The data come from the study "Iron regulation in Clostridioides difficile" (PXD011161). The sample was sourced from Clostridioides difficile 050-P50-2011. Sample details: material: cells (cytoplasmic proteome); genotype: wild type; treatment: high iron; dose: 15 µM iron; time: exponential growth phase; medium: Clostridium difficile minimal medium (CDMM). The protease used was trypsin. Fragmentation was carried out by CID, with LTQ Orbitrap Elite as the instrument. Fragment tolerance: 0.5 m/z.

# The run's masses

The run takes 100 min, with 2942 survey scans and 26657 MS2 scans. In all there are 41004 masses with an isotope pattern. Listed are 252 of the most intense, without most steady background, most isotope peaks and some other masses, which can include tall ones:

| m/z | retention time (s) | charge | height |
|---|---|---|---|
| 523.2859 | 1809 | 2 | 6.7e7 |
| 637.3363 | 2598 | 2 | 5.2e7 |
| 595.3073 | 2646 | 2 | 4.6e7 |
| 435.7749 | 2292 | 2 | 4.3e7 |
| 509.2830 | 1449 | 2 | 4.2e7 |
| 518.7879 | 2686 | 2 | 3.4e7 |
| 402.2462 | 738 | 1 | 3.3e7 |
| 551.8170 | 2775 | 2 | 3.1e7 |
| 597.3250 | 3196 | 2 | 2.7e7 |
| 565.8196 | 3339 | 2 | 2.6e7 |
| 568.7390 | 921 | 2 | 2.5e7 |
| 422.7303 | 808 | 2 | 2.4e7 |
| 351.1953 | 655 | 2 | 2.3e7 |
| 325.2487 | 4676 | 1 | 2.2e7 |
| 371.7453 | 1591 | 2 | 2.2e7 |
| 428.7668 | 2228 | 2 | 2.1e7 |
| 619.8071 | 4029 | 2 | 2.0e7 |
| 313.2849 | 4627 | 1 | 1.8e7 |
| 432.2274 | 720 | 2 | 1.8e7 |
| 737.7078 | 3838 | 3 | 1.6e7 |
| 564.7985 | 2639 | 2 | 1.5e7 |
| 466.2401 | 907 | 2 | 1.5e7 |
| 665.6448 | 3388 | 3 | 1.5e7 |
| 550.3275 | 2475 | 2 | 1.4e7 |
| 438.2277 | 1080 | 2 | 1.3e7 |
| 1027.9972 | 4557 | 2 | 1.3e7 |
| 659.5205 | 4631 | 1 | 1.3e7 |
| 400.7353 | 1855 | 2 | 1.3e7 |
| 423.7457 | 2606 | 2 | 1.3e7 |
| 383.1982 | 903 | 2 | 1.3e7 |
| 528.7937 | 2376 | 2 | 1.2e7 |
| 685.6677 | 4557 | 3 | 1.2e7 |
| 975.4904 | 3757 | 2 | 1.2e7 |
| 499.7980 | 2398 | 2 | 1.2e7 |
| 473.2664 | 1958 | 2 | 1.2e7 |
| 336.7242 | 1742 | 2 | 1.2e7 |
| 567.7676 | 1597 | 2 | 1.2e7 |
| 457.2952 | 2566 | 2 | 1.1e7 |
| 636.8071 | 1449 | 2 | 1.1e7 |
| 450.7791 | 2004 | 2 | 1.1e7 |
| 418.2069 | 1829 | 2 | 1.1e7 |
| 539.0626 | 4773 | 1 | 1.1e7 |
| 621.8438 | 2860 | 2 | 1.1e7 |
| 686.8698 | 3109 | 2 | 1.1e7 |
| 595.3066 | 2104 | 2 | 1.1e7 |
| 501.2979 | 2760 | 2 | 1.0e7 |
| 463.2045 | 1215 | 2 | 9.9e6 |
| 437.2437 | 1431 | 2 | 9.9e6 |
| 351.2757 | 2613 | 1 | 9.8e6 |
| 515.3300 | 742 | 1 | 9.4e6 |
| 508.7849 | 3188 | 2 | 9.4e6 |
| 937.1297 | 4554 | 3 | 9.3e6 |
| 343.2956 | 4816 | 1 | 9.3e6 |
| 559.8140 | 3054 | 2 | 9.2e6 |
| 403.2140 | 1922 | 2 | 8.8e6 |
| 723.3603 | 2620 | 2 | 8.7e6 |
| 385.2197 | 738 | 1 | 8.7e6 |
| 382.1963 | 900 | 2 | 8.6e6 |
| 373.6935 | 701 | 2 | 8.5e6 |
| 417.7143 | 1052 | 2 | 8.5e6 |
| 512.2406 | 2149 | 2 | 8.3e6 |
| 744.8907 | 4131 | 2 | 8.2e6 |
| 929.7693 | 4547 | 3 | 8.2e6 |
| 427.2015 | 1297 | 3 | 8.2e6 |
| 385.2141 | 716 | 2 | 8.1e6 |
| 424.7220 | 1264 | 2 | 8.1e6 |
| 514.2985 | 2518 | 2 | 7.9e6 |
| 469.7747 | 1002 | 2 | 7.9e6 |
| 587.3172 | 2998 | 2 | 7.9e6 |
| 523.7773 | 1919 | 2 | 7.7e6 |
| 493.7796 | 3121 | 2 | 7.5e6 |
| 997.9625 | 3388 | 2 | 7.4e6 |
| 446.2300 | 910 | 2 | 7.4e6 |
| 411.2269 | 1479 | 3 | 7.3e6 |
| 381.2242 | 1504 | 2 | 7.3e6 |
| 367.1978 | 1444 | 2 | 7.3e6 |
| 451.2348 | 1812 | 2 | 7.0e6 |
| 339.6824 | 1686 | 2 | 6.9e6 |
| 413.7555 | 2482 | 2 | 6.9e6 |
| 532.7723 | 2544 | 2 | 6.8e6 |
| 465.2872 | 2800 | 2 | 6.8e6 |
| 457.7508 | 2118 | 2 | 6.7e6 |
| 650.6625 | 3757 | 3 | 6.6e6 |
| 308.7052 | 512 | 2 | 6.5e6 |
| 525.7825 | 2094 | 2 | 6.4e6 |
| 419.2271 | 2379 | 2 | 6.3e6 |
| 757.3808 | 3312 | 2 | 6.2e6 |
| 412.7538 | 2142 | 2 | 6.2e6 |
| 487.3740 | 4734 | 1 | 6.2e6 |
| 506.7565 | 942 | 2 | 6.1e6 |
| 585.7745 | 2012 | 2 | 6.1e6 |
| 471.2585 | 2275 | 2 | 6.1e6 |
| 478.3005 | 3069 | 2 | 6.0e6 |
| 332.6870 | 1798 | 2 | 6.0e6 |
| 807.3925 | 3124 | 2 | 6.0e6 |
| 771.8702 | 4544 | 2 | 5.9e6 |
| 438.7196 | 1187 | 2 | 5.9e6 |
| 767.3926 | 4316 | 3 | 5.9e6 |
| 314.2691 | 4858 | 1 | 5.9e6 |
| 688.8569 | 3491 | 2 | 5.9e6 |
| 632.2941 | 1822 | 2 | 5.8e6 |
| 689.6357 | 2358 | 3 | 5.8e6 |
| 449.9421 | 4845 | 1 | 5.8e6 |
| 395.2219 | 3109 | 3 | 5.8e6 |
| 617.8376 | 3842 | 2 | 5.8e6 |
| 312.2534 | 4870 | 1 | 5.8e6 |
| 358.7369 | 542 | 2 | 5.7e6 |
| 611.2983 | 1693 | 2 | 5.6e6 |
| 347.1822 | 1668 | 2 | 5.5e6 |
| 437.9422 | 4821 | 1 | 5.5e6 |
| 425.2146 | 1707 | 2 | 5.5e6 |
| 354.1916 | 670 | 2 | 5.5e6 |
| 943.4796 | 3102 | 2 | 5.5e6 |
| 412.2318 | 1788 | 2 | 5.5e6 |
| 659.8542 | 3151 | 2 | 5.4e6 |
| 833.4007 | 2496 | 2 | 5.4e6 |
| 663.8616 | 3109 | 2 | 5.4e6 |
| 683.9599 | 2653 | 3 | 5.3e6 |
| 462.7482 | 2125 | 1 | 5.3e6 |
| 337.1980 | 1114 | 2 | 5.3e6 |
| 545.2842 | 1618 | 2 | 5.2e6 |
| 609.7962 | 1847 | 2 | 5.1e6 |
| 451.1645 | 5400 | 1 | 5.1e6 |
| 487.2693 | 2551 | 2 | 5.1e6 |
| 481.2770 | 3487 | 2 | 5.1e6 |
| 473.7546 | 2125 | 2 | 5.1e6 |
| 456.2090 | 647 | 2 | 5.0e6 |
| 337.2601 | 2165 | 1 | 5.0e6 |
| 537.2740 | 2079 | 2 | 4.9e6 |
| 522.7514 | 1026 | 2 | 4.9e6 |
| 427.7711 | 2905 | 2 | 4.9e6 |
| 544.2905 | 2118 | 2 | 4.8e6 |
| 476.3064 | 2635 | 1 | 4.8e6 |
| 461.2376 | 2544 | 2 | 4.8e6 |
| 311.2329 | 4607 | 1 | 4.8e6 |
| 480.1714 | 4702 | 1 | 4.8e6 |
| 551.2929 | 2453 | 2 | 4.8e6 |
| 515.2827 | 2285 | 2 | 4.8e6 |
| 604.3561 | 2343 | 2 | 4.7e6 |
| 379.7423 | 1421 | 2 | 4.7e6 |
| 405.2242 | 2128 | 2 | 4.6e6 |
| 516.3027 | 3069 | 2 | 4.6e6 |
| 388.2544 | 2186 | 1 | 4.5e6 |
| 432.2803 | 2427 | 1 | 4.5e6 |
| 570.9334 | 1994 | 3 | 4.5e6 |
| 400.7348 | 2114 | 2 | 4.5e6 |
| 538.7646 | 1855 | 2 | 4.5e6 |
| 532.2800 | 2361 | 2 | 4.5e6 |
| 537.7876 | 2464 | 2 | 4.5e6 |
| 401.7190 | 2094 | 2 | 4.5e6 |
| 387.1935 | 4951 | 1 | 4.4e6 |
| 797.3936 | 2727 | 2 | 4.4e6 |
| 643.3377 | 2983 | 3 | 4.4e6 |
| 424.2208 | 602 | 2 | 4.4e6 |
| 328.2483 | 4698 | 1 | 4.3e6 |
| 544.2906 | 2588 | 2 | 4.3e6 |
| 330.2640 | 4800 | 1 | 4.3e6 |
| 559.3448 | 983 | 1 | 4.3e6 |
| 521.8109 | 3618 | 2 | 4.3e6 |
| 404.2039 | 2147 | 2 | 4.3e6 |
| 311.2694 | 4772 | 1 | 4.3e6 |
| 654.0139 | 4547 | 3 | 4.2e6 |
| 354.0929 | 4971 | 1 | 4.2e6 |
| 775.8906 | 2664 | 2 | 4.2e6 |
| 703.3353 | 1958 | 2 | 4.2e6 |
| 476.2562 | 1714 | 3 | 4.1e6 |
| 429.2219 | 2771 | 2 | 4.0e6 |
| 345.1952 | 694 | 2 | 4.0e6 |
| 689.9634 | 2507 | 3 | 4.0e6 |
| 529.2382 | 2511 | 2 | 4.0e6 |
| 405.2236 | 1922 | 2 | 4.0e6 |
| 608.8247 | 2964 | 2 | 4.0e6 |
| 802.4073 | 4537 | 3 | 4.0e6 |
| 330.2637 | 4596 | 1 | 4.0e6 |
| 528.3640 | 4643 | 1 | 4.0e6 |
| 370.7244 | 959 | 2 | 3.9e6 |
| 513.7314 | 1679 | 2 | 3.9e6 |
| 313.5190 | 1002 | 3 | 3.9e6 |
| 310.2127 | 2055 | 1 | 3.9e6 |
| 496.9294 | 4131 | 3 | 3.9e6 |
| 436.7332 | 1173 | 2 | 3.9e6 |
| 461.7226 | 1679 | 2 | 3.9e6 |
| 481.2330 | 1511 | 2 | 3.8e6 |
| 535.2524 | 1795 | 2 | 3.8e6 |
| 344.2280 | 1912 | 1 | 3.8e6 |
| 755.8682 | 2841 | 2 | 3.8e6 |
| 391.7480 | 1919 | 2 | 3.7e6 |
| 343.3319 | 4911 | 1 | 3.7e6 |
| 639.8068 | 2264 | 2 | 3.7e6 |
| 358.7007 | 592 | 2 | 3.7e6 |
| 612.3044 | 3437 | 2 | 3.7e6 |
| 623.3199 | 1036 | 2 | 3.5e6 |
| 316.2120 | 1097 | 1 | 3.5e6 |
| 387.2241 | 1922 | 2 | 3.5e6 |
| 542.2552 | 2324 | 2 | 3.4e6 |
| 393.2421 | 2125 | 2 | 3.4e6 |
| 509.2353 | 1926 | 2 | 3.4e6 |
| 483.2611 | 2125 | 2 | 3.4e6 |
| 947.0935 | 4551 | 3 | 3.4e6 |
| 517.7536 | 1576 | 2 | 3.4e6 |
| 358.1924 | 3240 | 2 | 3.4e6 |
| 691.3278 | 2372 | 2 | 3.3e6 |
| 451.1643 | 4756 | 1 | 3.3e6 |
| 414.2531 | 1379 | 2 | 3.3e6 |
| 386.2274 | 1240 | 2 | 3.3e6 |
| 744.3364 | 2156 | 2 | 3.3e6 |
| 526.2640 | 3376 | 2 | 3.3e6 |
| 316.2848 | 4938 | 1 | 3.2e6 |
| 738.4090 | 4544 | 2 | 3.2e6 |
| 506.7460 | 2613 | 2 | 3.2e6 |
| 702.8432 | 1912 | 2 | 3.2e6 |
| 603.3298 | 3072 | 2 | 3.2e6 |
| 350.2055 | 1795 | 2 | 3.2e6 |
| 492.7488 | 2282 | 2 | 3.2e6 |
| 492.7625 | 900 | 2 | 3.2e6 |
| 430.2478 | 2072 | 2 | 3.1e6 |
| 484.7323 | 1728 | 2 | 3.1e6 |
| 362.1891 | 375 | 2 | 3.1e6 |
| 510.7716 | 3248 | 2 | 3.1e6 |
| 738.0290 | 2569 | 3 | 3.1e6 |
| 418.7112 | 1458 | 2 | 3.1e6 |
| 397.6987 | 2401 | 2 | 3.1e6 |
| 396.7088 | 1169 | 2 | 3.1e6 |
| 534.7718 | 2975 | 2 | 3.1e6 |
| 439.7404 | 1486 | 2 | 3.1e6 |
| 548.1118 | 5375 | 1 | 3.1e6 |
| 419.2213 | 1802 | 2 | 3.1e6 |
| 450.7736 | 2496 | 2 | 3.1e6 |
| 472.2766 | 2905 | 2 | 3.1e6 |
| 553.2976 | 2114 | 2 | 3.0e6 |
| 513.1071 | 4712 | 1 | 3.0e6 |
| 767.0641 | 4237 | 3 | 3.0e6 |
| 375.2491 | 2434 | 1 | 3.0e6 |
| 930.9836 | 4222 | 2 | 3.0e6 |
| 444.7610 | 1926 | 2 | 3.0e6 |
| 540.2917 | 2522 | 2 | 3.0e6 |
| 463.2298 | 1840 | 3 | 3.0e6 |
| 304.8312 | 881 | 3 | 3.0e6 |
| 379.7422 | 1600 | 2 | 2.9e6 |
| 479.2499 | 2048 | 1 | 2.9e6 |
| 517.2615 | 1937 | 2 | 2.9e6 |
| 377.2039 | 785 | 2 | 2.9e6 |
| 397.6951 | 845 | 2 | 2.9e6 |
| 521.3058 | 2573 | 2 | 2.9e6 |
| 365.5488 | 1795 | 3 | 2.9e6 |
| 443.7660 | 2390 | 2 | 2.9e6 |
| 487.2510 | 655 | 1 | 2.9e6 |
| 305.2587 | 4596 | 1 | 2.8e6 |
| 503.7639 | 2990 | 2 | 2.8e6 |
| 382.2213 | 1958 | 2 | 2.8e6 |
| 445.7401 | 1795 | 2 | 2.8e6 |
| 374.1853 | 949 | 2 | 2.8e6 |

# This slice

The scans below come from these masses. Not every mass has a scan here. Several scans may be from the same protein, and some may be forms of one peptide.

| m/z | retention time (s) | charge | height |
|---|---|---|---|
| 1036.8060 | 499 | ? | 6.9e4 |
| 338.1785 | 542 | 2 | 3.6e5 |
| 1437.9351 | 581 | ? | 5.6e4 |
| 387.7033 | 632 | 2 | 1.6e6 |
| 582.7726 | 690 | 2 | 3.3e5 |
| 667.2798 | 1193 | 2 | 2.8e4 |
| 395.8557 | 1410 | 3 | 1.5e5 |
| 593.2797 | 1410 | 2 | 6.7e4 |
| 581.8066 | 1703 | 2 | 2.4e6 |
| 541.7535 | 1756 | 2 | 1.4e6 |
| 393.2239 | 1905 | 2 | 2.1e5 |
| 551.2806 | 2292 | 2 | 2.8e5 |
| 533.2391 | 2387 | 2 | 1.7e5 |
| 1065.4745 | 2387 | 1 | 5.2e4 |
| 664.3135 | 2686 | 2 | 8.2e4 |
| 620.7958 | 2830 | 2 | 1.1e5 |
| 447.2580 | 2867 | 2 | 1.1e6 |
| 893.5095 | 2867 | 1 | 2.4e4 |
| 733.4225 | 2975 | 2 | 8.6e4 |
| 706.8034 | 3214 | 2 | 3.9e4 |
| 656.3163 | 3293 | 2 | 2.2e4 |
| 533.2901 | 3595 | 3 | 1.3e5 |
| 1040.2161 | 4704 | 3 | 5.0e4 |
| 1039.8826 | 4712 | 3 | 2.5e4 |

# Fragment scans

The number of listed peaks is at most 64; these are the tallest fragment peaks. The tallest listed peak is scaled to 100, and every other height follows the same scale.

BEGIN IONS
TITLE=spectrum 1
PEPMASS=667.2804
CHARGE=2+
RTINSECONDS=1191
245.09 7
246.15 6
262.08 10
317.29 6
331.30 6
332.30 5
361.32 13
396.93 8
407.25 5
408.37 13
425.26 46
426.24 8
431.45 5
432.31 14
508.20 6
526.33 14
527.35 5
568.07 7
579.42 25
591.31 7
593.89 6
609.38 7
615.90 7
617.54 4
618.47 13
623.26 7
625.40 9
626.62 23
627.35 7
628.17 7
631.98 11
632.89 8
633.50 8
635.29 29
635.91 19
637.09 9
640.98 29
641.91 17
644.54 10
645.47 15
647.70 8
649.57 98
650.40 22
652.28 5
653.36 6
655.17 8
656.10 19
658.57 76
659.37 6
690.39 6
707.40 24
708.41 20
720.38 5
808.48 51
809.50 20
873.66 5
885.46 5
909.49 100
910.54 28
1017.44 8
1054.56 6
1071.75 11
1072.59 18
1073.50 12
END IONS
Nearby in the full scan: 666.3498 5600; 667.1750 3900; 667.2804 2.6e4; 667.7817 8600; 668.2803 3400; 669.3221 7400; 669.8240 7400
Interpreted peaks:
| m/z | ion |
|---|---|
| 317.29 | y(3)+ |
| 432.31 | y(4)+ |
| 579.42 | y(5)+ |
| 707.40 | y(6)+ |
| 808.48 | y(7)+ |
| 909.49 | y(8)+ |
| 1072.59 | y(9)+ |
| 593.89 | y(10)++ |
| 262.08 | b(2)+ |
| 425.26 | b(3)+ |
| 526.33 | b(4)+ |
| 627.35 | b(5)+ |
| 1017.44 | b(8)+ |
| 690.39 | y(6)-NH3+ |
| 1054.56 | y(9)-H2O+ |
| 245.09 | b(2)-NH3+ |
| 407.25 | b(3)-H2O+ |
| 408.37 | b(3)-NH3+ |
| 508.20 | b(4)-H2O+ |
| 609.38 | b(5)-H2O+ |
| 885.46 | b(7)-NH3+ |
| 658.57 | parent-H2O++ |
| 426.24 | b(3)+ isotope |
| 527.35 | b(4)+ isotope |
| 809.50 | y(7)+ isotope |
| 910.54 | y(8)+ isotope |
| 1073.50 | y(9)+ isotope |
Putative peptide: M[Oxidation]NYTTQM[Oxidation]DAAR
Estimated probability: 99%
Alternatives: -
Protein: Phosphomethylpyrimidine synthase (thiC, Q186R0)

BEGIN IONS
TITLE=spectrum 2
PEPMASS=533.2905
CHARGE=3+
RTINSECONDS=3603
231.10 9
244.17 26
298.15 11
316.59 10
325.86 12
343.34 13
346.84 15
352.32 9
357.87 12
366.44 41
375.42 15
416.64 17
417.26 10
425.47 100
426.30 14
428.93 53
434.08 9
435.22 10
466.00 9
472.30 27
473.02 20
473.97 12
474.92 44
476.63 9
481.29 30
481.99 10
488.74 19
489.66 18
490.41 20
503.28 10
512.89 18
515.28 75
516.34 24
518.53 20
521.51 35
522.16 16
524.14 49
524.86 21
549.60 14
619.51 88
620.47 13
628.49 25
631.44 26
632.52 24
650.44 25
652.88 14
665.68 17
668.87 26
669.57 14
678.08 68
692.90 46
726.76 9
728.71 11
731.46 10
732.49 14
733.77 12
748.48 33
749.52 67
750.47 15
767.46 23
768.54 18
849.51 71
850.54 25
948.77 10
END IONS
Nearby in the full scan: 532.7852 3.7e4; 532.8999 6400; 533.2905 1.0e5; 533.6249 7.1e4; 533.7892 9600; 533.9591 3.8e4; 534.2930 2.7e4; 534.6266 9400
Interpreted peaks:
| m/z | ion |
|---|---|
| 244.17 | y(2)+ |
| 343.34 | y(3)+ |
| 472.30 | y(4)+ |
| 748.48 | y(6)+ |
| 849.51 | y(7)+ |
| 425.47 | y(7)++ |
| 474.92 | y(8)++ |
| 650.44 | b(6)+ |
| 325.86 | b(6)++ |
| 749.52 | b(7)+ |
| 375.42 | b(7)++ |
| 490.41 | b(9)++ |
| 628.49 | b(11)++ |
| 678.08 | b(12)++ |
| 366.44 | b(7)-H2O++ |
| 619.51 | y(5)+ or b(11)-H2O++ |
| 731.46 | y(6)-NH3+ or b(7)-H2O+ |
| 750.47 | b(7)+ isotope |
Putative peptide: IHANLTVTEFEVPK
Estimated probability: 99%
Alternatives: -
Protein: Penicillin-binding protein 1A (BN1095_480013, A0A069A6Z7)

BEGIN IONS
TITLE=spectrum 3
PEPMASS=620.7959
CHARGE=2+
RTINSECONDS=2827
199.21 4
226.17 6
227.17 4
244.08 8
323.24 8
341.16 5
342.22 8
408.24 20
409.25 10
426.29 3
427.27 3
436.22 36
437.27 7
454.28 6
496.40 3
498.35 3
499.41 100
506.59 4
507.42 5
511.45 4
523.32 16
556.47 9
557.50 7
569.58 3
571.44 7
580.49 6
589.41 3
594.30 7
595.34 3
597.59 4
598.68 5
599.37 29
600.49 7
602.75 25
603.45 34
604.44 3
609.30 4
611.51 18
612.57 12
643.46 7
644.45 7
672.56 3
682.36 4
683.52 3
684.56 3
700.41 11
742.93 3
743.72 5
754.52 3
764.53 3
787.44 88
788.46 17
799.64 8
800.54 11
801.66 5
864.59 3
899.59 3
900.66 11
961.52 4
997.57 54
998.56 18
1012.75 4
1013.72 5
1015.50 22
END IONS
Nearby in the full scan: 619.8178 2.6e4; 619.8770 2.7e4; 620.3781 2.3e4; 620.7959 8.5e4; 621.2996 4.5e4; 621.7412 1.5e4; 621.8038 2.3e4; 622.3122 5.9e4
Interpreted peaks:
| m/z | ion |
|---|---|
| 409.25 | y(3)+ |
| 523.32 | y(4)+ |
| 787.44 | y(6)+ |
| 900.66 | y(7)+ |
| 997.57 | y(8)+ |
| 499.41 | y(8)++ |
| 556.47 | y(9)++ |
| 244.08 | b(2)+ |
| 341.16 | b(3)+ |
| 454.28 | b(4)+ |
| 226.17 | b(2)-H2O+ |
| 323.24 | b(3)-H2O+ |
| 436.22 | b(4)-H2O+ |
| 599.37 | b(5)-H2O+ |
| 700.41 | b(6)-H2O+ |
| 961.52 | b(8)-H2O+ |
| 426.29 | a(4)+ |
| 589.41 | a(5)+ |
| 600.49 | b(5)-H2O+ isotope |
| 788.46 | y(6)+ isotope |
| 998.56 | y(8)+ isotope |
Putative peptide: ENPIYTNFDK
Estimated probability: 99%
Alternatives: -
Protein: Phosphomethylpyrimidine synthase (thiC, Q186R0)

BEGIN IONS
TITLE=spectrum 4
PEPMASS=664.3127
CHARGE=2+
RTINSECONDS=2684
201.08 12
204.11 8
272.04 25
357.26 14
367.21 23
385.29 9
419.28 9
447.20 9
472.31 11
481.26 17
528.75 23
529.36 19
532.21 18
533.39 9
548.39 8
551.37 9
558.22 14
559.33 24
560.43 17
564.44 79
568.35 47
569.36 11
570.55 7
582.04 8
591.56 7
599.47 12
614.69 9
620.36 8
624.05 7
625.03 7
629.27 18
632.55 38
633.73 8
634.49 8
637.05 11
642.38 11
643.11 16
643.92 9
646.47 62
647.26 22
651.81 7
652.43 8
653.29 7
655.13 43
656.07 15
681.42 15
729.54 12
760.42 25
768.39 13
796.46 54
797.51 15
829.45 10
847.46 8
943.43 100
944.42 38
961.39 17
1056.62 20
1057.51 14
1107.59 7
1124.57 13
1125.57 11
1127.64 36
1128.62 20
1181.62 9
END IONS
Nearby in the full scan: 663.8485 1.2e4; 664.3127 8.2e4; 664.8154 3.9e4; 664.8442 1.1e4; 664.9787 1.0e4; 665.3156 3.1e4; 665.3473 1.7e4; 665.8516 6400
Interpreted peaks:
| m/z | ion |
|---|---|
| 204.11 | y(2)+ |
| 481.26 | y(4)+ |
| 568.35 | y(5)+ |
| 681.42 | y(6)+ |
| 796.46 | y(7)+ |
| 943.43 | y(8)+ |
| 472.31 | y(8)++ |
| 1056.62 | y(9)+ |
| 528.75 | y(9)++ |
| 1127.64 | y(10)+ |
| 564.44 | y(10)++ |
| 201.08 | b(2)+ |
| 272.04 | b(3)+ |
| 385.29 | b(4)+ |
| 532.21 | b(5)+ |
| 760.42 | b(7)+ |
| 847.46 | b(8)+ |
| 961.39 | b(9)+ |
| 1124.57 | b(10)+ |
| 1181.62 | b(11)+ |
| 829.45 | b(8)-H2O+ |
| 1107.59 | b(10)-NH3+ |
| 357.26 | a(4)+ |
| 367.21 | y(3)+ or b(4)-H2O+ |
| 629.27 | b(6)-H2O+ or y(11)++ |
| 655.13 | parent-H2O++ |
| 569.36 | y(5)+ isotope |
| 797.51 | y(7)+ isotope |
| 944.42 | y(8)+ isotope |
| 1057.51 | y(9)+ isotope |
| 1125.57 | b(10)+ isotope |
| 1128.62 | y(10)+ isotope |
Putative peptide: AEAIM[Oxidation]DLSNYGK
Estimated probability: 99%
Alternatives: -
Protein: Phosphomethylpyrimidine synthase (thiC, Q186R0)

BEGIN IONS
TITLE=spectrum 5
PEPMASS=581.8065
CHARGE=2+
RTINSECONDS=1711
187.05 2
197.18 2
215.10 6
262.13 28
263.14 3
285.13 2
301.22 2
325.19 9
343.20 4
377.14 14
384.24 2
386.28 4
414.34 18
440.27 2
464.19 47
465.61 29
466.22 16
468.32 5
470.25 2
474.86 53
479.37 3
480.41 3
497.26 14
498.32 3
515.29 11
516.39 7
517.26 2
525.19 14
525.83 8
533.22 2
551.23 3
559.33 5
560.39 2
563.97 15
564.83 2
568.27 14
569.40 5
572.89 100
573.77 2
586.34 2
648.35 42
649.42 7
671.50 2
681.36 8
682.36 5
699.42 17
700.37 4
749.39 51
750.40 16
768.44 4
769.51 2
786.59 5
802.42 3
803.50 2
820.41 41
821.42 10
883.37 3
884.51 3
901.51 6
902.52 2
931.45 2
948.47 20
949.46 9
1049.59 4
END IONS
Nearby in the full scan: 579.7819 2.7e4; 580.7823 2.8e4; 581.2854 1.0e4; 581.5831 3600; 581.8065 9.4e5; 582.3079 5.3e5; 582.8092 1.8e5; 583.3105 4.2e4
Interpreted peaks:
| m/z | ion |
|---|---|
| 262.13 | y(2)+ |
| 377.14 | y(3)+ |
| 464.19 | y(4)+ |
| 648.35 | y(6)+ |
| 749.39 | y(7)+ |
| 820.41 | y(8)+ |
| 948.47 | y(9)+ |
| 474.86 | y(9)++ |
| 1049.59 | y(10)+ |
| 525.19 | y(10)++ |
| 215.10 | b(2)+ |
| 343.20 | b(3)+ |
| 414.34 | b(4)+ |
| 515.29 | b(5)+ |
| 586.34 | b(6)+ |
| 699.42 | b(7)+ |
| 901.51 | b(9)+ |
| 559.33 | y(5)-H2O+ |
| 802.42 | y(8)-H2O+ |
| 931.45 | y(9)-NH3+ |
| 197.18 | b(2)-H2O+ |
| 325.19 | b(3)-H2O+ |
| 497.26 | b(5)-H2O+ |
| 568.27 | b(6)-H2O+ |
| 681.36 | b(7)-H2O+ |
| 768.44 | b(8)-H2O+ |
| 883.37 | b(9)-H2O+ |
| 187.05 | a(2)+ |
| 386.28 | a(4)+ |
| 572.89 | parent-H2O++ |
| 560.39 | y(5)-H2O+ isotope |
| 649.42 | y(6)+ isotope |
| 700.37 | b(7)+ isotope |
| 750.40 | y(7)+ isotope |
| 803.50 | y(8)-H2O+ isotope |
| 821.42 | y(8)+ isotope |
| 902.52 | b(9)+ isotope |
| 949.46 | y(9)+ isotope |
Putative peptide: ITQATALSDSR
Estimated probability: 99%
Alternatives: -
Protein: Penicillin-binding protein 1A (BN1095_480013, A0A069A6Z7)

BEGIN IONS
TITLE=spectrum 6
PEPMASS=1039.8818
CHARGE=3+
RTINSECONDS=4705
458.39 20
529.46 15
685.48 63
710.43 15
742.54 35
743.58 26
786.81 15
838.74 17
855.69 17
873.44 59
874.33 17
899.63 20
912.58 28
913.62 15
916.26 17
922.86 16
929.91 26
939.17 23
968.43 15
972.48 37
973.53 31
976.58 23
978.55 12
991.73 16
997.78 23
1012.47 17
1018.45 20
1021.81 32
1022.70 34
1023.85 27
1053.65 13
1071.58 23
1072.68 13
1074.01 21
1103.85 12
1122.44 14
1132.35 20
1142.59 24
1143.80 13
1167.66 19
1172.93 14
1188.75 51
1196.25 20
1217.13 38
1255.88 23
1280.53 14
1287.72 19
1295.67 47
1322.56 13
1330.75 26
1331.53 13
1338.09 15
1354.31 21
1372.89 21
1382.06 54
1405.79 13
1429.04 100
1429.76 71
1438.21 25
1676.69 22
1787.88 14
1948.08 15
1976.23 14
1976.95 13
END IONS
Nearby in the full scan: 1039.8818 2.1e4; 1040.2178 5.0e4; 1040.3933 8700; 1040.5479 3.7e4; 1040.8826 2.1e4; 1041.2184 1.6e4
Interpreted peaks:
| m/z | ion |
|---|---|
| 458.39 | y(4)+ |
| 529.46 | y(5)+ |
| 685.48 | y(7)+ |
| 742.54 | y(8)+ |
| 855.69 | y(9)+ |
| 912.58 | y(10)+ |
| 1142.59 | y(12)+ |
| 1255.88 | y(13)+ |
| 916.26 | y(18)++ |
| 1074.01 | y(21)++ |
| 1354.31 | y(26)++ |
| 710.43 | b(7)+ |
| 873.44 | b(8)+ |
| 972.48 | b(9)+ |
| 1071.58 | b(10)+ |
| 1287.72 | b(12)+ |
| 1676.69 | b(15)+ |
| 1103.85 | b(20)++ |
| 1132.35 | b(21)++ |
| 1188.75 | b(22)++ |
| 1217.13 | b(23)++ |
| 1330.75 | b(26)++ |
| 1438.21 | b(28)++ |
| 1053.65 | b(10)-H2O+ |
| 1429.04 | b(28)-H2O++ |
| 874.33 | b(8)+ isotope |
| 913.62 | y(10)+ isotope |
| 1072.68 | b(10)+ isotope |
Putative peptide: VVDPEVAYVVTDM[Oxidation]LESVITEGIGGVATLPK
Estimated probability: 99%
Alternatives: -
Protein: Penicillin-binding protein 1A (BN1095_480013, A0A069A6Z7)

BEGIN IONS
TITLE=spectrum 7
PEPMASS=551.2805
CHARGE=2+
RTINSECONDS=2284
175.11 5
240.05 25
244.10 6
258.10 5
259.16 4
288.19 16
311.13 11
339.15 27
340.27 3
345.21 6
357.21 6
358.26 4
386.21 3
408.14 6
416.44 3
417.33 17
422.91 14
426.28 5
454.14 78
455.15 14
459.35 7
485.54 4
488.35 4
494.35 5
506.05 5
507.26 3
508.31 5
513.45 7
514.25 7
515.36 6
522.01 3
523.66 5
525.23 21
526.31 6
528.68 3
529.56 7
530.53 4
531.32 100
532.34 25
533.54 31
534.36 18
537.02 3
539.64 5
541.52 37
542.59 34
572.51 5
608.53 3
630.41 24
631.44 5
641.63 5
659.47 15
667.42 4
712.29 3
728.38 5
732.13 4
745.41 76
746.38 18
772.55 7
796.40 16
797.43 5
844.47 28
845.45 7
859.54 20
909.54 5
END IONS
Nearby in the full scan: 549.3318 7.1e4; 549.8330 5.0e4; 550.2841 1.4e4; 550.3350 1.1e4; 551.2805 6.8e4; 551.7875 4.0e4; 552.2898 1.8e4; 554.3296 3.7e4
Interpreted peaks:
| m/z | ion |
|---|---|
| 175.11 | y(1)+ |
| 288.19 | y(2)+ |
| 417.33 | y(3)+ |
| 531.32 | y(4)+ |
| 630.41 | y(5)+ |
| 745.41 | y(6)+ |
| 844.47 | y(7)+ |
| 422.91 | y(7)++ |
| 258.10 | b(2)+ |
| 357.21 | b(3)+ |
| 514.25 | y(4)-NH3+ |
| 728.38 | y(6)-NH3+ |
| 240.05 | b(2)-H2O+ |
| 339.15 | b(3)-H2O+ |
| 454.14 | b(4)-H2O+ |
| 667.42 | b(6)-H2O+ |
| 796.40 | b(7)-H2O+ |
| 909.54 | b(8)-H2O+ |
| 455.15 | b(4)-H2O+ isotope |
| 532.34 | y(4)+ isotope |
| 631.44 | y(5)+ isotope |
| 746.38 | y(6)+ isotope |
| 845.45 | y(7)+ isotope |
Putative peptide: EQVDVNELR
Estimated probability: 99%
Alternatives: -
Protein: Phosphomethylpyrimidine synthase (thiC, Q186R0)

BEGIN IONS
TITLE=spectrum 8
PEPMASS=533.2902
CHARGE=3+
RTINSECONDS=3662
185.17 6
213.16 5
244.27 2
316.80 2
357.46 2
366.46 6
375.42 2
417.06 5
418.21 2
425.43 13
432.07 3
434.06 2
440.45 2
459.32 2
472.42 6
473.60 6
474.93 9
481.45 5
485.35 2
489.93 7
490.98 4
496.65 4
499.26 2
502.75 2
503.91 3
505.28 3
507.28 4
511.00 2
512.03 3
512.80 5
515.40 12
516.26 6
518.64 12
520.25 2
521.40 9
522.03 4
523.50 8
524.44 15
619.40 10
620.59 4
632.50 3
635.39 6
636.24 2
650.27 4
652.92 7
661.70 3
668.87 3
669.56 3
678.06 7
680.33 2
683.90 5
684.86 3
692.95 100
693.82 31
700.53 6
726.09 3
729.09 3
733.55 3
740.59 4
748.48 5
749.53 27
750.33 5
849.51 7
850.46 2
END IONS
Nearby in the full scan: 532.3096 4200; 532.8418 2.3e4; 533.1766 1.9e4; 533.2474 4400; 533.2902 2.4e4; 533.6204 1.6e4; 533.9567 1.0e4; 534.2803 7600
Same precursor as scan 2. Shared peaks include scan 2's b(7)+, y(2)+, y(4)+, y(6)+, y(7)+, y(7)++ and y(8)++.
Interpreted peaks:
| m/z | ion |
|---|---|
| 244.27 | y(2)+ |
| 472.42 | y(4)+ |
| 619.40 | y(5)+ |
| 748.48 | y(6)+ |
| 849.51 | y(7)+ |
| 425.43 | y(7)++ |
| 474.93 | y(8)++ |
| 749.53 | b(7)+ |
| 521.40 | a(5)+ |
| 620.59 | y(5)+ isotope |
| 750.33 | b(7)+ isotope |
Putative peptide: IHANLTVTEFEVPK
Estimated probability: 99%
Alternatives: -
Protein: Penicillin-binding protein 1A (BN1095_480013, A0A069A6Z7)

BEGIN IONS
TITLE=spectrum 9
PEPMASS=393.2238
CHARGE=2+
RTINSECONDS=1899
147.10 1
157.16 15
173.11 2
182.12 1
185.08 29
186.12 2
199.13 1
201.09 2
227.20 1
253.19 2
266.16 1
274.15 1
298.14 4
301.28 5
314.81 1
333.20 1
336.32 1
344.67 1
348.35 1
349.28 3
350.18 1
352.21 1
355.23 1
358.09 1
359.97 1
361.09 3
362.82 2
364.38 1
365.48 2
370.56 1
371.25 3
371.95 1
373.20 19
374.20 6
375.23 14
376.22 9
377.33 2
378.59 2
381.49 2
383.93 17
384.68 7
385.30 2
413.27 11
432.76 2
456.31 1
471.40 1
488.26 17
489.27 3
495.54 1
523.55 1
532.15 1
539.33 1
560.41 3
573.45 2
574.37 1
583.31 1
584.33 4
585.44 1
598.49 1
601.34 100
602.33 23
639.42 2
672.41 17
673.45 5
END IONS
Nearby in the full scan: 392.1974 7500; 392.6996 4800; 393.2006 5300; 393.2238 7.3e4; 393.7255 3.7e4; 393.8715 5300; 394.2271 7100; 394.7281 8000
Interpreted peaks:
| m/z | ion |
|---|---|
| 373.20 | y(3)+ |
| 488.26 | y(4)+ |
| 601.34 | y(5)+ |
| 301.28 | y(5)++ |
| 672.41 | y(6)+ |
| 185.08 | b(2)+ |
| 298.14 | b(3)+ |
| 413.27 | b(4)+ |
| 584.33 | y(5)-NH3+ |
| 157.16 | a(2)+ |
| 374.20 | y(3)+ isotope |
| 489.27 | y(4)+ isotope |
| 585.44 | y(5)-NH3+ isotope |
| 602.33 | y(5)+ isotope |
| 673.45 | y(6)+ isotope |
Putative peptide: LAIDPEK
Estimated probability: 98%
Alternatives: -
Protein: Phosphomethylpyrimidine synthase (thiC, Q186R0)

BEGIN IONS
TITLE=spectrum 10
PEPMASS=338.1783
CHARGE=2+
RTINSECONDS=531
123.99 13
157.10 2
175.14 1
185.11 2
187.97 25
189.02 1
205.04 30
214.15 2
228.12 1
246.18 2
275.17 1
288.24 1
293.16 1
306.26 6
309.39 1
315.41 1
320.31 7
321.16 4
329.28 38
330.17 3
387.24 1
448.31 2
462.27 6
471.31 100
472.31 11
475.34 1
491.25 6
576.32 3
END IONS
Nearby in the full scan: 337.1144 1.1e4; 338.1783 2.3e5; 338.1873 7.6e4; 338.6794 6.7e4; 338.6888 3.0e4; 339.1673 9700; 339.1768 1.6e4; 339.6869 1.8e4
Interpreted peaks:
| m/z | ion |
|---|---|
| 471.31 | y(5)+ |
| 205.04 | b(2)+ |
| 187.97 | y(4)++ or b(2)-NH3+ |
| 329.28 | parent-H2O++ |
Putative peptide: GM[Oxidation]PVAGK
Estimated probability: 85%
Alternatives: -
Protein: Penicillin-binding protein 1A (BN1095_480013, A0A069A6Z7)

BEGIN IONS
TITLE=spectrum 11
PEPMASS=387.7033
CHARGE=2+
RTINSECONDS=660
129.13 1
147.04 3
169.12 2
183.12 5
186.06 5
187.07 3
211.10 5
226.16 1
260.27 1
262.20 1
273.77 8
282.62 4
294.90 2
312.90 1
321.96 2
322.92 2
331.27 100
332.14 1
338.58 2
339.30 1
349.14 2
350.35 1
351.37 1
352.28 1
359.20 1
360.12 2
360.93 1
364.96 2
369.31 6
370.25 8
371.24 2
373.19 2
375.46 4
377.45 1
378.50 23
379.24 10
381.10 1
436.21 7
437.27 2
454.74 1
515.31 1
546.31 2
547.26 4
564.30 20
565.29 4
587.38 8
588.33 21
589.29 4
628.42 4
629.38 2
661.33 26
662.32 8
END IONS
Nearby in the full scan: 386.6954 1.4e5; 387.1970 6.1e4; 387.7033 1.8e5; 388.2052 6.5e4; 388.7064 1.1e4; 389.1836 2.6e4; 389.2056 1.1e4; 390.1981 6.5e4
Interpreted peaks:
| m/z | ion |
|---|---|
| 147.04 | y(1)+ |
| 436.21 | y(4)+ |
| 564.30 | y(5)+ |
| 282.62 | y(5)++ |
| 661.33 | y(6)+ |
| 331.27 | y(6)++ |
| 211.10 | b(2)+ |
| 628.42 | b(6)+ |
| 547.26 | y(5)-NH3+ |
| 273.77 | y(5)-H2O++ |
| 183.12 | a(2)+ |
| 378.50 | parent-H2O++ |
| 437.27 | y(4)+ isotope |
| 565.29 | y(5)+ isotope |
| 629.38 | b(6)+ isotope |
| 662.32 | y(6)+ isotope |
Putative peptide: LPQSSDK
Estimated probability: 99%
Alternatives: -
Protein: Penicillin-binding protein 1A (BN1095_480013, A0A069A6Z7)

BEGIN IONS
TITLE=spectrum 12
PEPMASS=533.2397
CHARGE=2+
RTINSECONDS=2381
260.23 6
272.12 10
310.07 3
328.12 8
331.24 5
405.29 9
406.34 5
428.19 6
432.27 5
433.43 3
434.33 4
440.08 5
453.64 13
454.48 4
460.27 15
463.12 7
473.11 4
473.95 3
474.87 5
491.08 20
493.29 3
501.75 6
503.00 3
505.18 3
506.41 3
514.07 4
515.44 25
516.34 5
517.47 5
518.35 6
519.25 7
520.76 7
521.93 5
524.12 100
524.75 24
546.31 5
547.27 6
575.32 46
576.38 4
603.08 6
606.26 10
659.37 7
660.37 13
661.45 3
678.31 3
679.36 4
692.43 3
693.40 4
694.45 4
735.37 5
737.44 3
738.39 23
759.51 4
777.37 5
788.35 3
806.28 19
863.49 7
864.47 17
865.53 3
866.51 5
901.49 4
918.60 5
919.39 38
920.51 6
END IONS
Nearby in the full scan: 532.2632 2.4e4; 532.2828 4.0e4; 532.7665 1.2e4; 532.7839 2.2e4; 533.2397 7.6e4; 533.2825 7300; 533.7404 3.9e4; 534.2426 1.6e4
Interpreted peaks:
| m/z | ion |
|---|---|
| 260.23 | y(2)+ |
| 331.24 | y(3)+ |
| 460.27 | y(4)+ |
| 575.32 | y(5)+ |
| 738.39 | y(6)+ |
| 328.12 | b(3)+ |
| 491.08 | b(4)+ |
| 606.26 | b(5)+ |
| 735.37 | b(6)+ |
| 806.28 | b(7)+ |
| 919.39 | b(8)+ |
| 310.07 | b(3)-H2O+ |
| 473.11 | b(4)-H2O+ |
| 788.35 | b(7)-H2O+ |
| 524.12 | parent-H2O++ |
| 576.38 | y(5)+ isotope |
| 920.51 | b(8)+ isotope |
Putative peptide: [Gln->pyro-Glu]-QSEYDEAIK
Estimated probability: 99%
Alternatives: -
Protein: Penicillin-binding protein 1A (BN1095_480013, A0A069A6Z7)

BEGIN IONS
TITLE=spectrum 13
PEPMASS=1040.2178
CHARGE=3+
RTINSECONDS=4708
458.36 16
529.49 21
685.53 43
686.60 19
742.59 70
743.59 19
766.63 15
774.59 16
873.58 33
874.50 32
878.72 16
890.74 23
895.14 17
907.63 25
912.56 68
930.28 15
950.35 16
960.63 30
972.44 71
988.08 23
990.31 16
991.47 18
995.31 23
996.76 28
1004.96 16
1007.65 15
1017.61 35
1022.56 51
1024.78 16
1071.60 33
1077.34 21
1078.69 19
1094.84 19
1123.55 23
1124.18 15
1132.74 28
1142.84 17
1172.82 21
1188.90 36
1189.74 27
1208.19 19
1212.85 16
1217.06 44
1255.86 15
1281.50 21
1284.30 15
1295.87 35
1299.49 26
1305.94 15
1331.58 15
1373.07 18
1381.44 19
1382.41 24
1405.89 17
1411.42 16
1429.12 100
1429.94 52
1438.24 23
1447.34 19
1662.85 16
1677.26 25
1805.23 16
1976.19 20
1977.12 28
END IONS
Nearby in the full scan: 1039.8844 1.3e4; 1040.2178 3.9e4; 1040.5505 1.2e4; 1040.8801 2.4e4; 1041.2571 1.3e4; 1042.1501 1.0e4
Interpreted peaks:
| m/z | ion |
|---|---|
| 458.36 | y(4)+ |
| 529.49 | y(5)+ |
| 685.53 | y(7)+ |
| 742.59 | y(8)+ |
| 912.56 | y(10)+ |
| 1142.84 | y(12)+ |
| 1255.86 | y(13)+ |
| 873.58 | b(8)+ |
| 972.44 | b(9)+ |
| 1071.60 | b(10)+ |
| 1172.82 | b(11)+ |
| 774.59 | b(14)++ |
| 1976.19 | b(18)+ |
| 1188.90 | b(22)++ |
| 1217.06 | b(23)++ |
| 1381.44 | b(27)++ |
| 1094.84 | b(20)-H2O++ |
| 1208.19 | b(23)-H2O++ |
| 1429.12 | b(28)-H2O++ |
| 1123.55 | y(22)++ or b(21)-H2O++ |
| 686.60 | y(7)+ isotope |
| 743.59 | y(8)+ isotope |
| 1977.12 | b(18)+ isotope |
Putative peptide: VVDPEVAYVVTDM[Oxidation]LESVITEGIGGVATLPK picked at isotope +1
Estimated probability: 90%
Alternatives: -
Protein: Penicillin-binding protein 1A (BN1095_480013, A0A069A6Z7)

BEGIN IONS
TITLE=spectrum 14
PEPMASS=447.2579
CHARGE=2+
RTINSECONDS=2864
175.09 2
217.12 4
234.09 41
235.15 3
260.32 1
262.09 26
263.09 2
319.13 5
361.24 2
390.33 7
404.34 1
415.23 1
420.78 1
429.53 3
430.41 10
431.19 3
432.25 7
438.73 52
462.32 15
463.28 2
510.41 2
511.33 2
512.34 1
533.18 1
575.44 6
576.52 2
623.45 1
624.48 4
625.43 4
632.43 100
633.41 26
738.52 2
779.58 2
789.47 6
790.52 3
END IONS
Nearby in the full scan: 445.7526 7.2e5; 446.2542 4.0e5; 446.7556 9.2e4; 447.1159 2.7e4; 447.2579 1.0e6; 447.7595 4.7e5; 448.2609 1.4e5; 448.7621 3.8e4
Interpreted peaks:
| m/z | ion |
|---|---|
| 361.24 | y(3)+ |
| 462.32 | y(4)+ |
| 575.44 | y(5)+ |
| 632.43 | y(6)+ |
| 390.33 | y(7)++ |
| 262.09 | b(2)+ |
| 319.13 | b(3)+ |
| 432.25 | b(4)+ |
| 234.09 | a(2)+ |
| 438.73 | parent-H2O++ |
| 463.28 | y(4)+ isotope |
| 576.52 | y(5)+ isotope |
| 633.41 | y(6)+ isotope |
Putative peptide: NFGITTLK
Estimated probability: 99%
Alternatives: -
Protein: Penicillin-binding protein 1A (BN1095_480013, A0A069A6Z7)

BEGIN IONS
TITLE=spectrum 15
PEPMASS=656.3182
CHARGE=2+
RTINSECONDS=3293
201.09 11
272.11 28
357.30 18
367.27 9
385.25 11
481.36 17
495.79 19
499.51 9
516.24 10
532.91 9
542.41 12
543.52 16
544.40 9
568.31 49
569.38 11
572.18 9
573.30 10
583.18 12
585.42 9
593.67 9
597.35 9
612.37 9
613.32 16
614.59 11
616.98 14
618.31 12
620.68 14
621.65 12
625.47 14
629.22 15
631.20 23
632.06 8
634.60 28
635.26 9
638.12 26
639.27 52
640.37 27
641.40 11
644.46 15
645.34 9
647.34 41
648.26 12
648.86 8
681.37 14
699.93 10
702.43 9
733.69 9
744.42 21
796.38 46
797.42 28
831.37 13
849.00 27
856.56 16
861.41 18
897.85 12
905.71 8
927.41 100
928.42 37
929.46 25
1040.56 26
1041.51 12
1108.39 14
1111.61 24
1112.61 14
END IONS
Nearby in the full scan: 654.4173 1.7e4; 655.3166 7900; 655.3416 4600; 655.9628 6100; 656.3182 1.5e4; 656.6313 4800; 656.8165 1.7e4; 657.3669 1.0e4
Compared with scan 4, the neutral mass is about 15.99 Da lighter. Shared peaks include that scan's b(2)+, b(3)+, b(4)+, y(4)+, y(5)+, y(6)+ and y(7)+. Moved by the same mass: that scan's b(5)+ to 516.24, b(7)+ to 744.42, b(8)+ to 831.37, y(8)+ to 927.41, y(9)+ to 1040.56.
Interpreted peaks:
| m/z | ion |
|---|---|
| 481.36 | y(4)+ |
| 568.31 | y(5)+ |
| 681.37 | y(6)+ |
| 796.38 | y(7)+ |
| 927.41 | y(8)+ |
| 1040.56 | y(9)+ |
| 1111.61 | y(10)+ |
| 201.09 | b(2)+ |
| 272.11 | b(3)+ |
| 385.25 | b(4)+ |
| 516.24 | b(5)+ |
| 744.42 | b(7)+ |
| 831.37 | b(8)+ |
| 613.32 | b(6)-H2O+ |
| 357.30 | a(4)+ |
| 367.27 | y(3)+ or b(4)-H2O+ |
| 647.34 | parent-H2O++ |
| 569.38 | y(5)+ isotope |
| 797.42 | y(7)+ isotope |
| 928.42 | y(8)+ isotope |
| 1041.51 | y(9)+ isotope |
| 1112.61 | y(10)+ isotope |
Putative peptide: AEAIMDLSNYGK
Estimated probability: 99%
Alternatives: -
Protein: Phosphomethylpyrimidine synthase (thiC, Q186R0)

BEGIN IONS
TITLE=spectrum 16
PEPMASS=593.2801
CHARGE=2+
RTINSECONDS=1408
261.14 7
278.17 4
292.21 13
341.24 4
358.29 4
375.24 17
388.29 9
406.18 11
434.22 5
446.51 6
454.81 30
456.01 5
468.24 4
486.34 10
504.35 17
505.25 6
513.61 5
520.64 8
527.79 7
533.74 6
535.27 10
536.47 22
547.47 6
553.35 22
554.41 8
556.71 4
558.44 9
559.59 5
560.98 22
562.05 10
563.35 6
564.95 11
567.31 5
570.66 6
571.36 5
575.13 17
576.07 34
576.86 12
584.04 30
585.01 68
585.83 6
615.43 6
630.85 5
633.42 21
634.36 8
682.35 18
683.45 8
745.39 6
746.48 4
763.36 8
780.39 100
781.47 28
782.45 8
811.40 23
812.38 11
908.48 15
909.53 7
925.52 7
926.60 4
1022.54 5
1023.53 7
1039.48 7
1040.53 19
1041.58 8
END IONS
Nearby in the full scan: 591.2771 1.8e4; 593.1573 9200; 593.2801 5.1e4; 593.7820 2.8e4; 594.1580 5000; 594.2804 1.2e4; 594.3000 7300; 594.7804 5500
Interpreted peaks:
| m/z | ion |
|---|---|
| 375.24 | y(3)+ |
| 504.35 | y(4)+ |
| 633.42 | y(5)+ |
| 780.39 | y(6)+ |
| 908.48 | y(7)+ |
| 454.81 | y(7)++ |
| 536.47 | y(8)++ |
| 564.95 | y(9)++ |
| 278.17 | b(3)+ |
| 406.18 | b(4)+ |
| 553.35 | b(5)+ |
| 682.35 | b(6)+ |
| 811.40 | b(7)+ |
| 925.52 | b(8)+ |
| 1039.48 | b(9)+ |
| 358.29 | y(3)-NH3+ |
| 486.34 | y(4)-H2O+ |
| 763.36 | y(6)-NH3+ |
| 388.29 | b(4)-H2O+ |
| 535.27 | b(5)-H2O+ |
| 1022.54 | b(9)-NH3+ |
| 584.04 | parent-H2O++ |
| 505.25 | y(4)+ isotope |
| 554.41 | b(5)+ isotope |
| 634.36 | y(5)+ isotope |
| 683.45 | b(6)+ isotope |
| 781.47 | y(6)+ isotope |
| 812.38 | b(7)+ isotope |
| 909.53 | y(7)+ isotope |
| 926.60 | b(8)+ isotope |
Putative peptide: GGYKFEENNK
Estimated probability: 99%
Alternatives: -
Protein: Penicillin-binding protein 1A (BN1095_480013, A0A069A6Z7)

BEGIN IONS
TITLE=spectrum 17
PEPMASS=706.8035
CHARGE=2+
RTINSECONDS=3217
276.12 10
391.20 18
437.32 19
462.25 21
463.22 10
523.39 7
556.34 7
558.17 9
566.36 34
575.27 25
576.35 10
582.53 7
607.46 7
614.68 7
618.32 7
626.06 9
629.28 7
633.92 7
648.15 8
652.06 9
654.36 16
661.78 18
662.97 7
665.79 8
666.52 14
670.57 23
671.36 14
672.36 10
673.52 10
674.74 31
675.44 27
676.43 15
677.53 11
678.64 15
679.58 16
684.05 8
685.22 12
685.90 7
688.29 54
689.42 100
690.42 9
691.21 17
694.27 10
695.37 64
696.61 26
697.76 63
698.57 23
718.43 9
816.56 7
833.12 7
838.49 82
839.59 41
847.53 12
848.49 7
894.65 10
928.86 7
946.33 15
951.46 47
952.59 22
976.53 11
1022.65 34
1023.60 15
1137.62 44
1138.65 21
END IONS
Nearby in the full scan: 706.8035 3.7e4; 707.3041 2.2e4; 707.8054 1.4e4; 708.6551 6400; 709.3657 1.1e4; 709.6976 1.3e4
Interpreted peaks:
| m/z | ion |
|---|---|
| 437.32 | y(3)+ |
| 566.36 | y(4)+ |
| 695.37 | y(5)+ |
| 838.49 | y(6)+ |
| 951.46 | y(7)+ |
| 1022.65 | y(8)+ |
| 1137.62 | y(9)+ |
| 276.12 | b(2)+ |
| 391.20 | b(3)+ |
| 462.25 | b(4)+ |
| 575.27 | b(5)+ |
| 718.43 | b(6)+ |
| 847.53 | b(7)+ |
| 976.53 | b(8)+ |
| 697.76 | parent-H2O++ |
| 576.35 | b(5)+ isotope |
| 839.59 | y(6)+ isotope |
| 848.49 | b(7)+ isotope |
| 952.59 | y(7)+ isotope |
| 1023.60 | y(8)+ isotope |
| 1138.65 | y(9)+ isotope |
Putative peptide: M[Oxidation]QDALE[Methyl]EEFDR
Estimated probability: 90%
Alternatives: -
Protein: Penicillin-binding protein 1A (BN1095_480013, A0A069A6Z7)

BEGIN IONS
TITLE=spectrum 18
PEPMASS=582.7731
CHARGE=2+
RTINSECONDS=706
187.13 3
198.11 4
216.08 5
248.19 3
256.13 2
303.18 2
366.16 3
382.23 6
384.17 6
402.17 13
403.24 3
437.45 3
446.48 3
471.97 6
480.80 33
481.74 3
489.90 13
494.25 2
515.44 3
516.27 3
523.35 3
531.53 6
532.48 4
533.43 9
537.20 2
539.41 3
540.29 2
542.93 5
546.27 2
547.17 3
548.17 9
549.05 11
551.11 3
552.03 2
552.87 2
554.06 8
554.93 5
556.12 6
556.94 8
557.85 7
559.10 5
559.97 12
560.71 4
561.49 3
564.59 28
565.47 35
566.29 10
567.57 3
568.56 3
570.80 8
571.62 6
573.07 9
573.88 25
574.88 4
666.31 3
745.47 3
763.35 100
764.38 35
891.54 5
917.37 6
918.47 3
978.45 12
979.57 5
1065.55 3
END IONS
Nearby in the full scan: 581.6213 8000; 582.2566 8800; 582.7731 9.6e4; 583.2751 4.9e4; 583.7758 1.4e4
Interpreted peaks:
| m/z | ion |
|---|---|
| 248.19 | y(2)+ |
| 666.31 | y(6)+ |
| 763.35 | y(7)+ |
| 891.54 | y(8)+ |
| 978.45 | y(9)+ |
| 489.90 | y(9)++ |
| 1065.55 | y(10)+ |
| 533.43 | y(10)++ |
| 187.13 | b(2)+ |
| 402.17 | b(4)+ |
| 917.37 | b(9)+ |
| 745.47 | y(7)-H2O+ |
| 480.80 | y(9)-H2O++ |
| 256.13 | b(3)-H2O+ |
| 384.17 | b(4)-H2O+ |
| 573.88 | parent-H2O++ |
| 403.24 | b(4)+ isotope |
| 764.38 | y(7)+ isotope |
| 918.47 | b(9)+ isotope |
| 979.57 | y(9)+ isotope |
Putative peptide: VSSQPSSEDTK
Estimated probability: 99%
Alternatives: -
Protein: Penicillin-binding protein 1A (BN1095_480013, A0A069A6Z7)

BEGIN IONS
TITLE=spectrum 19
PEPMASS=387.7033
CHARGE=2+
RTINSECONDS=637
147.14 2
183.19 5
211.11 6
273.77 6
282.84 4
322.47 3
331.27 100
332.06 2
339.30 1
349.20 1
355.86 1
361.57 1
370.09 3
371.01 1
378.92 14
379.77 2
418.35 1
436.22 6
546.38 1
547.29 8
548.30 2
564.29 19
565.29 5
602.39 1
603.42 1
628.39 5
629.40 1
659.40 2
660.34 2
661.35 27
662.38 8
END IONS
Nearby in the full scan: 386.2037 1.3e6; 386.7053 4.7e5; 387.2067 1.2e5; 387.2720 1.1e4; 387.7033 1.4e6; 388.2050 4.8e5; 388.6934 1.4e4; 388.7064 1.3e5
The same precursor as scan 11 and at about the same time. Recurring here: that scan's b(2)+, b(6)+, y(1)+, y(4)+, y(5)+, y(5)++, y(6)+ and y(6)++.
Interpreted peaks:
| m/z | ion |
|---|---|
| 147.14 | y(1)+ |
| 349.20 | y(3)+ |
| 436.22 | y(4)+ |
| 564.29 | y(5)+ |
| 282.84 | y(5)++ |
| 661.35 | y(6)+ |
| 331.27 | y(6)++ |
| 211.11 | b(2)+ |
| 628.39 | b(6)+ |
| 547.29 | y(5)-NH3+ |
| 273.77 | y(5)-H2O++ |
| 183.19 | a(2)+ |
| 378.92 | parent-H2O++ |
| 548.30 | y(5)-NH3+ isotope |
| 565.29 | y(5)+ isotope |
| 629.40 | b(6)+ isotope |
| 662.38 | y(6)+ isotope |
Putative peptide: LPQSSDK
Estimated probability: 99%
Alternatives: -
Protein: Penicillin-binding protein 1A (BN1095_480013, A0A069A6Z7)

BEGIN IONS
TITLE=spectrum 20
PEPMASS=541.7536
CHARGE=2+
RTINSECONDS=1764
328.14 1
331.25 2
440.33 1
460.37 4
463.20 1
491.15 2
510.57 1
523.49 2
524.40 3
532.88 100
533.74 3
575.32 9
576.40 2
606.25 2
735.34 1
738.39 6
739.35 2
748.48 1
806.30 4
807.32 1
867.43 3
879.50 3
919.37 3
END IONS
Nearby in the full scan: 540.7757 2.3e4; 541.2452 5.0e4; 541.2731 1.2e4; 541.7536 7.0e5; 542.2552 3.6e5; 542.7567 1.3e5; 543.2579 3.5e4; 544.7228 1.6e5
Relative to scan 12, the neutral mass is about 17.03 Da heavier. Recurring here: that scan's y(3)+, y(4)+, y(5)+ and y(6)+.
Interpreted peaks:
| m/z | ion |
|---|---|
| 331.25 | y(3)+ |
| 460.37 | y(4)+ |
| 575.32 | y(5)+ |
| 738.39 | y(6)+ |
| 867.43 | y(7)+ |
| 328.14 | b(3)-NH3+ |
| 491.15 | b(4)-NH3+ |
| 806.30 | b(7)-NH3+ |
| 919.37 | b(8)-NH3+ |
| 532.88 | parent-H2O++ |
| 576.40 | y(5)+ isotope |
| 739.35 | y(6)+ isotope |
| 807.32 | b(7)-NH3+ isotope |
Putative peptide: QSEYDEAIK
Estimated probability: 99%
Alternatives: -
Protein: Penicillin-binding protein 1A (BN1095_480013, A0A069A6Z7)

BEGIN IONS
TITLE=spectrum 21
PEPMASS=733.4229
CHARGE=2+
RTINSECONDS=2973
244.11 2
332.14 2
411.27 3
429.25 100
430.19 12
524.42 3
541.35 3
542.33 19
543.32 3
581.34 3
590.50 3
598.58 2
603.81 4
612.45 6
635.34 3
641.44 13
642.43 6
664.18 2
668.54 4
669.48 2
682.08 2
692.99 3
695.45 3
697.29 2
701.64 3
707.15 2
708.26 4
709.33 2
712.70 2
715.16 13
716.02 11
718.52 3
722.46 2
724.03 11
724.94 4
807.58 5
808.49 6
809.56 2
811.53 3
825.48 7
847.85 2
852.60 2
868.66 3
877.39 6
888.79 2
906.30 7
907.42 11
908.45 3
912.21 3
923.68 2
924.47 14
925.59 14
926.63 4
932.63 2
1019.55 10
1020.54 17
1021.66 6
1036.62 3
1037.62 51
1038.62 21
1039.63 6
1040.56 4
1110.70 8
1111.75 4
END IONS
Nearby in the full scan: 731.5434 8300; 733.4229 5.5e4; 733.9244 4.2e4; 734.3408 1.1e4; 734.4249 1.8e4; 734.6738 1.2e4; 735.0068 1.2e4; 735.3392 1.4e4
Interpreted peaks:
| m/z | ion |
|---|---|
| 332.14 | y(3)+ |
| 429.25 | y(4)+ |
| 542.33 | y(5)+ |
| 641.44 | y(6)+ |
| 868.66 | y(8)+ |
| 925.59 | y(9)+ |
| 1110.70 | y(11)+ |
| 612.45 | y(12)++ |
| 541.35 | b(5)+ |
| 825.48 | b(8)+ |
| 924.47 | b(9)+ |
| 1037.62 | b(10)+ |
| 244.11 | y(2)-NH3+ |
| 411.27 | y(4)-H2O+ |
| 722.46 | y(7)-H2O+ |
| 581.34 | b(6)-NH3+ |
| 808.49 | b(8)-NH3+ |
| 907.42 | b(9)-NH3+ |
| 1019.55 | b(10)-H2O+ |
| 1020.54 | b(10)-NH3+ |
| 430.19 | y(4)+ isotope |
| 543.32 | y(5)+ isotope |
| 642.43 | y(6)+ isotope |
| 809.56 | b(8)-NH3+ isotope |
| 926.63 | y(9)+ isotope |
| 1021.66 | b(10)-NH3+ isotope |
| 1038.62 | b(10)+ isotope |
| 1111.75 | y(11)+ isotope |
Putative peptide: ELIANGQVVIPANK
Estimated probability: 99%
Alternatives: -
Protein: Phosphomethylpyrimidine synthase (thiC, Q186R0)

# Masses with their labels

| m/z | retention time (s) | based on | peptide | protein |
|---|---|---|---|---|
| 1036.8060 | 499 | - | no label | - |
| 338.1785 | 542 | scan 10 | GM[Oxidation]PVAGK | Penicillin-binding protein 1A (A0A069A6Z7) |
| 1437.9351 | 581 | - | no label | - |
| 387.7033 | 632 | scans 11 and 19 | LPQSSDK | Penicillin-binding protein 1A (A0A069A6Z7) |
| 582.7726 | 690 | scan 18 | VSSQPSSEDTK | Penicillin-binding protein 1A (A0A069A6Z7) |
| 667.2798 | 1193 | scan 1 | M[Oxidation]NYTTQM[Oxidation]DAAR | thiC |
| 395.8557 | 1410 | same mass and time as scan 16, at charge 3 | GGYKFEENNK | Penicillin-binding protein 1A (A0A069A6Z7) |
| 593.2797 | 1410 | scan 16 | GGYKFEENNK | Penicillin-binding protein 1A (A0A069A6Z7) |
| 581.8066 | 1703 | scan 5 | ITQATALSDSR | Penicillin-binding protein 1A (A0A069A6Z7) |
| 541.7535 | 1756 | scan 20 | QSEYDEAIK | Penicillin-binding protein 1A (A0A069A6Z7) |
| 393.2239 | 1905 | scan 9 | LAIDPEK | thiC |
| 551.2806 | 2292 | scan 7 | EQVDVNELR | thiC |
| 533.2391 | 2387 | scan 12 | [Gln->pyro-Glu]-QSEYDEAIK | Penicillin-binding protein 1A (A0A069A6Z7) |
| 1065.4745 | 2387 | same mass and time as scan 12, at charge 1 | [Gln->pyro-Glu]-QSEYDEAIK | Penicillin-binding protein 1A (A0A069A6Z7) |
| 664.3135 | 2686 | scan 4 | AEAIM[Oxidation]DLSNYGK | thiC |
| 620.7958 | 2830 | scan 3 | ENPIYTNFDK | thiC |
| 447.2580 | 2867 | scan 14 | NFGITTLK | Penicillin-binding protein 1A (A0A069A6Z7) |
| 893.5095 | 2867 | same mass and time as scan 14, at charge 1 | NFGITTLK | Penicillin-binding protein 1A (A0A069A6Z7) |
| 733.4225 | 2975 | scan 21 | ELIANGQVVIPANK | thiC |
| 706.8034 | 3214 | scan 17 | M[Oxidation]QDALE[Methyl]EEFDR | Penicillin-binding protein 1A (A0A069A6Z7) |
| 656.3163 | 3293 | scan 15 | AEAIMDLSNYGK | thiC |
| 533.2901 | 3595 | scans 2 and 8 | IHANLTVTEFEVPK | Penicillin-binding protein 1A (A0A069A6Z7) |
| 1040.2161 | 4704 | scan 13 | VVDPEVAYVVTDM[Oxidation]LESVITEGIGGVATLPK picked at isotope +1 | Penicillin-binding protein 1A (A0A069A6Z7) |
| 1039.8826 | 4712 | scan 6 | VVDPEVAYVVTDM[Oxidation]LESVITEGIGGVATLPK | Penicillin-binding protein 1A (A0A069A6Z7) |

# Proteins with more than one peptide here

- Scans 1, 3, 4, 7, 9, 15 and 21: 6 peptides of Phosphomethylpyrimidine synthase (thiC, Q186R0). These scans cover residues 1-11, 26-48, 94-105, 201-210 and 387-393 of its 433 residues.
- Scans 2, 5, 6, 8, 10, 11, 12, 13, 14, 16, 17, 18, 19 and 20: 10 peptides of Penicillin-binding protein 1A (BN1095_480013, A0A069A6Z7). These scans cover residues 353-361, 368-374, 420-430, 504-524, 575-582, 653-689, 751-764 and 796-806 of its 897 residues.